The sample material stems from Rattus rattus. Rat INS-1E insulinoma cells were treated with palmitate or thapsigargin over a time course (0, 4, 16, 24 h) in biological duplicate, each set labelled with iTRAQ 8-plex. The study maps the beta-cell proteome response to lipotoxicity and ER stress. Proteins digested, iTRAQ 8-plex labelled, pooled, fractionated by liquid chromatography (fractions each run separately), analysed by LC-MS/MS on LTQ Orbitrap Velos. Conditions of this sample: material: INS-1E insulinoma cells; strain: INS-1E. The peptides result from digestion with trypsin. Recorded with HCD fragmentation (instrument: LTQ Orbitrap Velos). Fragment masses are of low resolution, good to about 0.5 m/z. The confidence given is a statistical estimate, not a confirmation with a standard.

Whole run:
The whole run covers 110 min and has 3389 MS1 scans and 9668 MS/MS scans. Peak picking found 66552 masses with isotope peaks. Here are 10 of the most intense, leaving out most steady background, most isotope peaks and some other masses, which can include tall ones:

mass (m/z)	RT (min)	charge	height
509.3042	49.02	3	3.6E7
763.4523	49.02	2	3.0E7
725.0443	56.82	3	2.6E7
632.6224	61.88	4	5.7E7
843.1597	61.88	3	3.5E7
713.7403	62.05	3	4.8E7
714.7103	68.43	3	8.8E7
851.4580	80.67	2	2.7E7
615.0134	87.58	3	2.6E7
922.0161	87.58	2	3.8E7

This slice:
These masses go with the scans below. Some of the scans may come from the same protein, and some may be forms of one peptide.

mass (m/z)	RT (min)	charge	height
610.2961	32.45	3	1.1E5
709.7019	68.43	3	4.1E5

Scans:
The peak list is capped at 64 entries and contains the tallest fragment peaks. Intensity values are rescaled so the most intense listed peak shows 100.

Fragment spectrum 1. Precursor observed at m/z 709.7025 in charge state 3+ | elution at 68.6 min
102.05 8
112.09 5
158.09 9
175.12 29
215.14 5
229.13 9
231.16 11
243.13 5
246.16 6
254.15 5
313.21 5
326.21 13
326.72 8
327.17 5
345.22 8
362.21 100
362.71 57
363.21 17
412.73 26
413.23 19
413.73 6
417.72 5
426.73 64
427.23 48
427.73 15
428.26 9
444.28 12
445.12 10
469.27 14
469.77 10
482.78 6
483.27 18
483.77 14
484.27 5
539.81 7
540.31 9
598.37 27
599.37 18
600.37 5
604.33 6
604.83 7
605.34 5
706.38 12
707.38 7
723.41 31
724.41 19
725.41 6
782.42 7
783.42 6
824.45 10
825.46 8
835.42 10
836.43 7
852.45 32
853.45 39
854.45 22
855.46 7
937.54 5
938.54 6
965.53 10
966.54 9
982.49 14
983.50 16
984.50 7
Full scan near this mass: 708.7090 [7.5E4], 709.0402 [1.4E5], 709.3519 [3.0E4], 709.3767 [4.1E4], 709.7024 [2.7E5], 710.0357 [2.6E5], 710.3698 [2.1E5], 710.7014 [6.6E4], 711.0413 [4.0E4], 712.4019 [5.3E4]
Proposed peptide: (+304.21)-ESSDENLMEHSLK(+304.21), 50% / (+304.21)-AM(+15.99)EAEATSTELEVVLGR selected as M+1, 10%
Source protein: receptor protein serine/threonine kinase (Bmpr2, F1LQC5, Rattus norvegicus), if the peptide is right
Peaks accounted for (top candidate): 326.21 is y3^2 | 362.21 is b4^2 | 426.73 is b5^2 | 469.27 is y9^3 | 483.77 is b6^2 | 540.31 is b7^2 | 723.41 is b4 | 724.41 is b4+i | 782.42 is b11^2 | 824.45 is a5 | 852.45 is b5

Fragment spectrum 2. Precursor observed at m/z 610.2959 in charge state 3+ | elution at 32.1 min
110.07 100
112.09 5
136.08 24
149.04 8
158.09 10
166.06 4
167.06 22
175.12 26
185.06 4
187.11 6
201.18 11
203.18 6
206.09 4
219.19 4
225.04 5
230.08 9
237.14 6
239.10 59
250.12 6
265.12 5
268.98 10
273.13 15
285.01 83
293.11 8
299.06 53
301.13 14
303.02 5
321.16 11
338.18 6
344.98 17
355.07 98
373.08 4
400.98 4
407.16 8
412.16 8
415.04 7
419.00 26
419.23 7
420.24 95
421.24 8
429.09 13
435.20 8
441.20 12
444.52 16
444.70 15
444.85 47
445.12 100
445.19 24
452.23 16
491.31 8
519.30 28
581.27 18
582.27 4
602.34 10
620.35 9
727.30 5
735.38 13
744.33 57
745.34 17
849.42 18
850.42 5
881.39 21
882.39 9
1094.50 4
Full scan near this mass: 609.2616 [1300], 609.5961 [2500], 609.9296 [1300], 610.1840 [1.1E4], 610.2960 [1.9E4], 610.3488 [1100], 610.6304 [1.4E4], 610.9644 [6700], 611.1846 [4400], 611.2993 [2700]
Proposed peptide: (+304.21)-M(+15.99)LSGDGRSC(+57.02)WPSR, 35%
Source protein: RNA helicase (Ddx19b, A0A8I6GAE6, Rattus norvegicus), if the peptide is right
Peaks accounted for: 158.09 is y1-17 | 175.12 is y1 | 273.13 is y4^2 | 441.20 is b6^2 | 452.23 is b1 | 519.30 is b7^2 | 881.39 is b6 | 882.39 is b6+i

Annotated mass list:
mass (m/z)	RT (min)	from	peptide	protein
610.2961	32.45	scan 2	(+304.21)-M(+15.99)LSGDGRSC(+57.02)WPSR (only a guess)	Ddx19b, if the peptide is right
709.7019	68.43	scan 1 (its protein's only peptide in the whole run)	(+304.21)-ESSDENLMEHSLK(+304.21) (uncertain)	Bmpr2, if the peptide is right (rests on one peptide)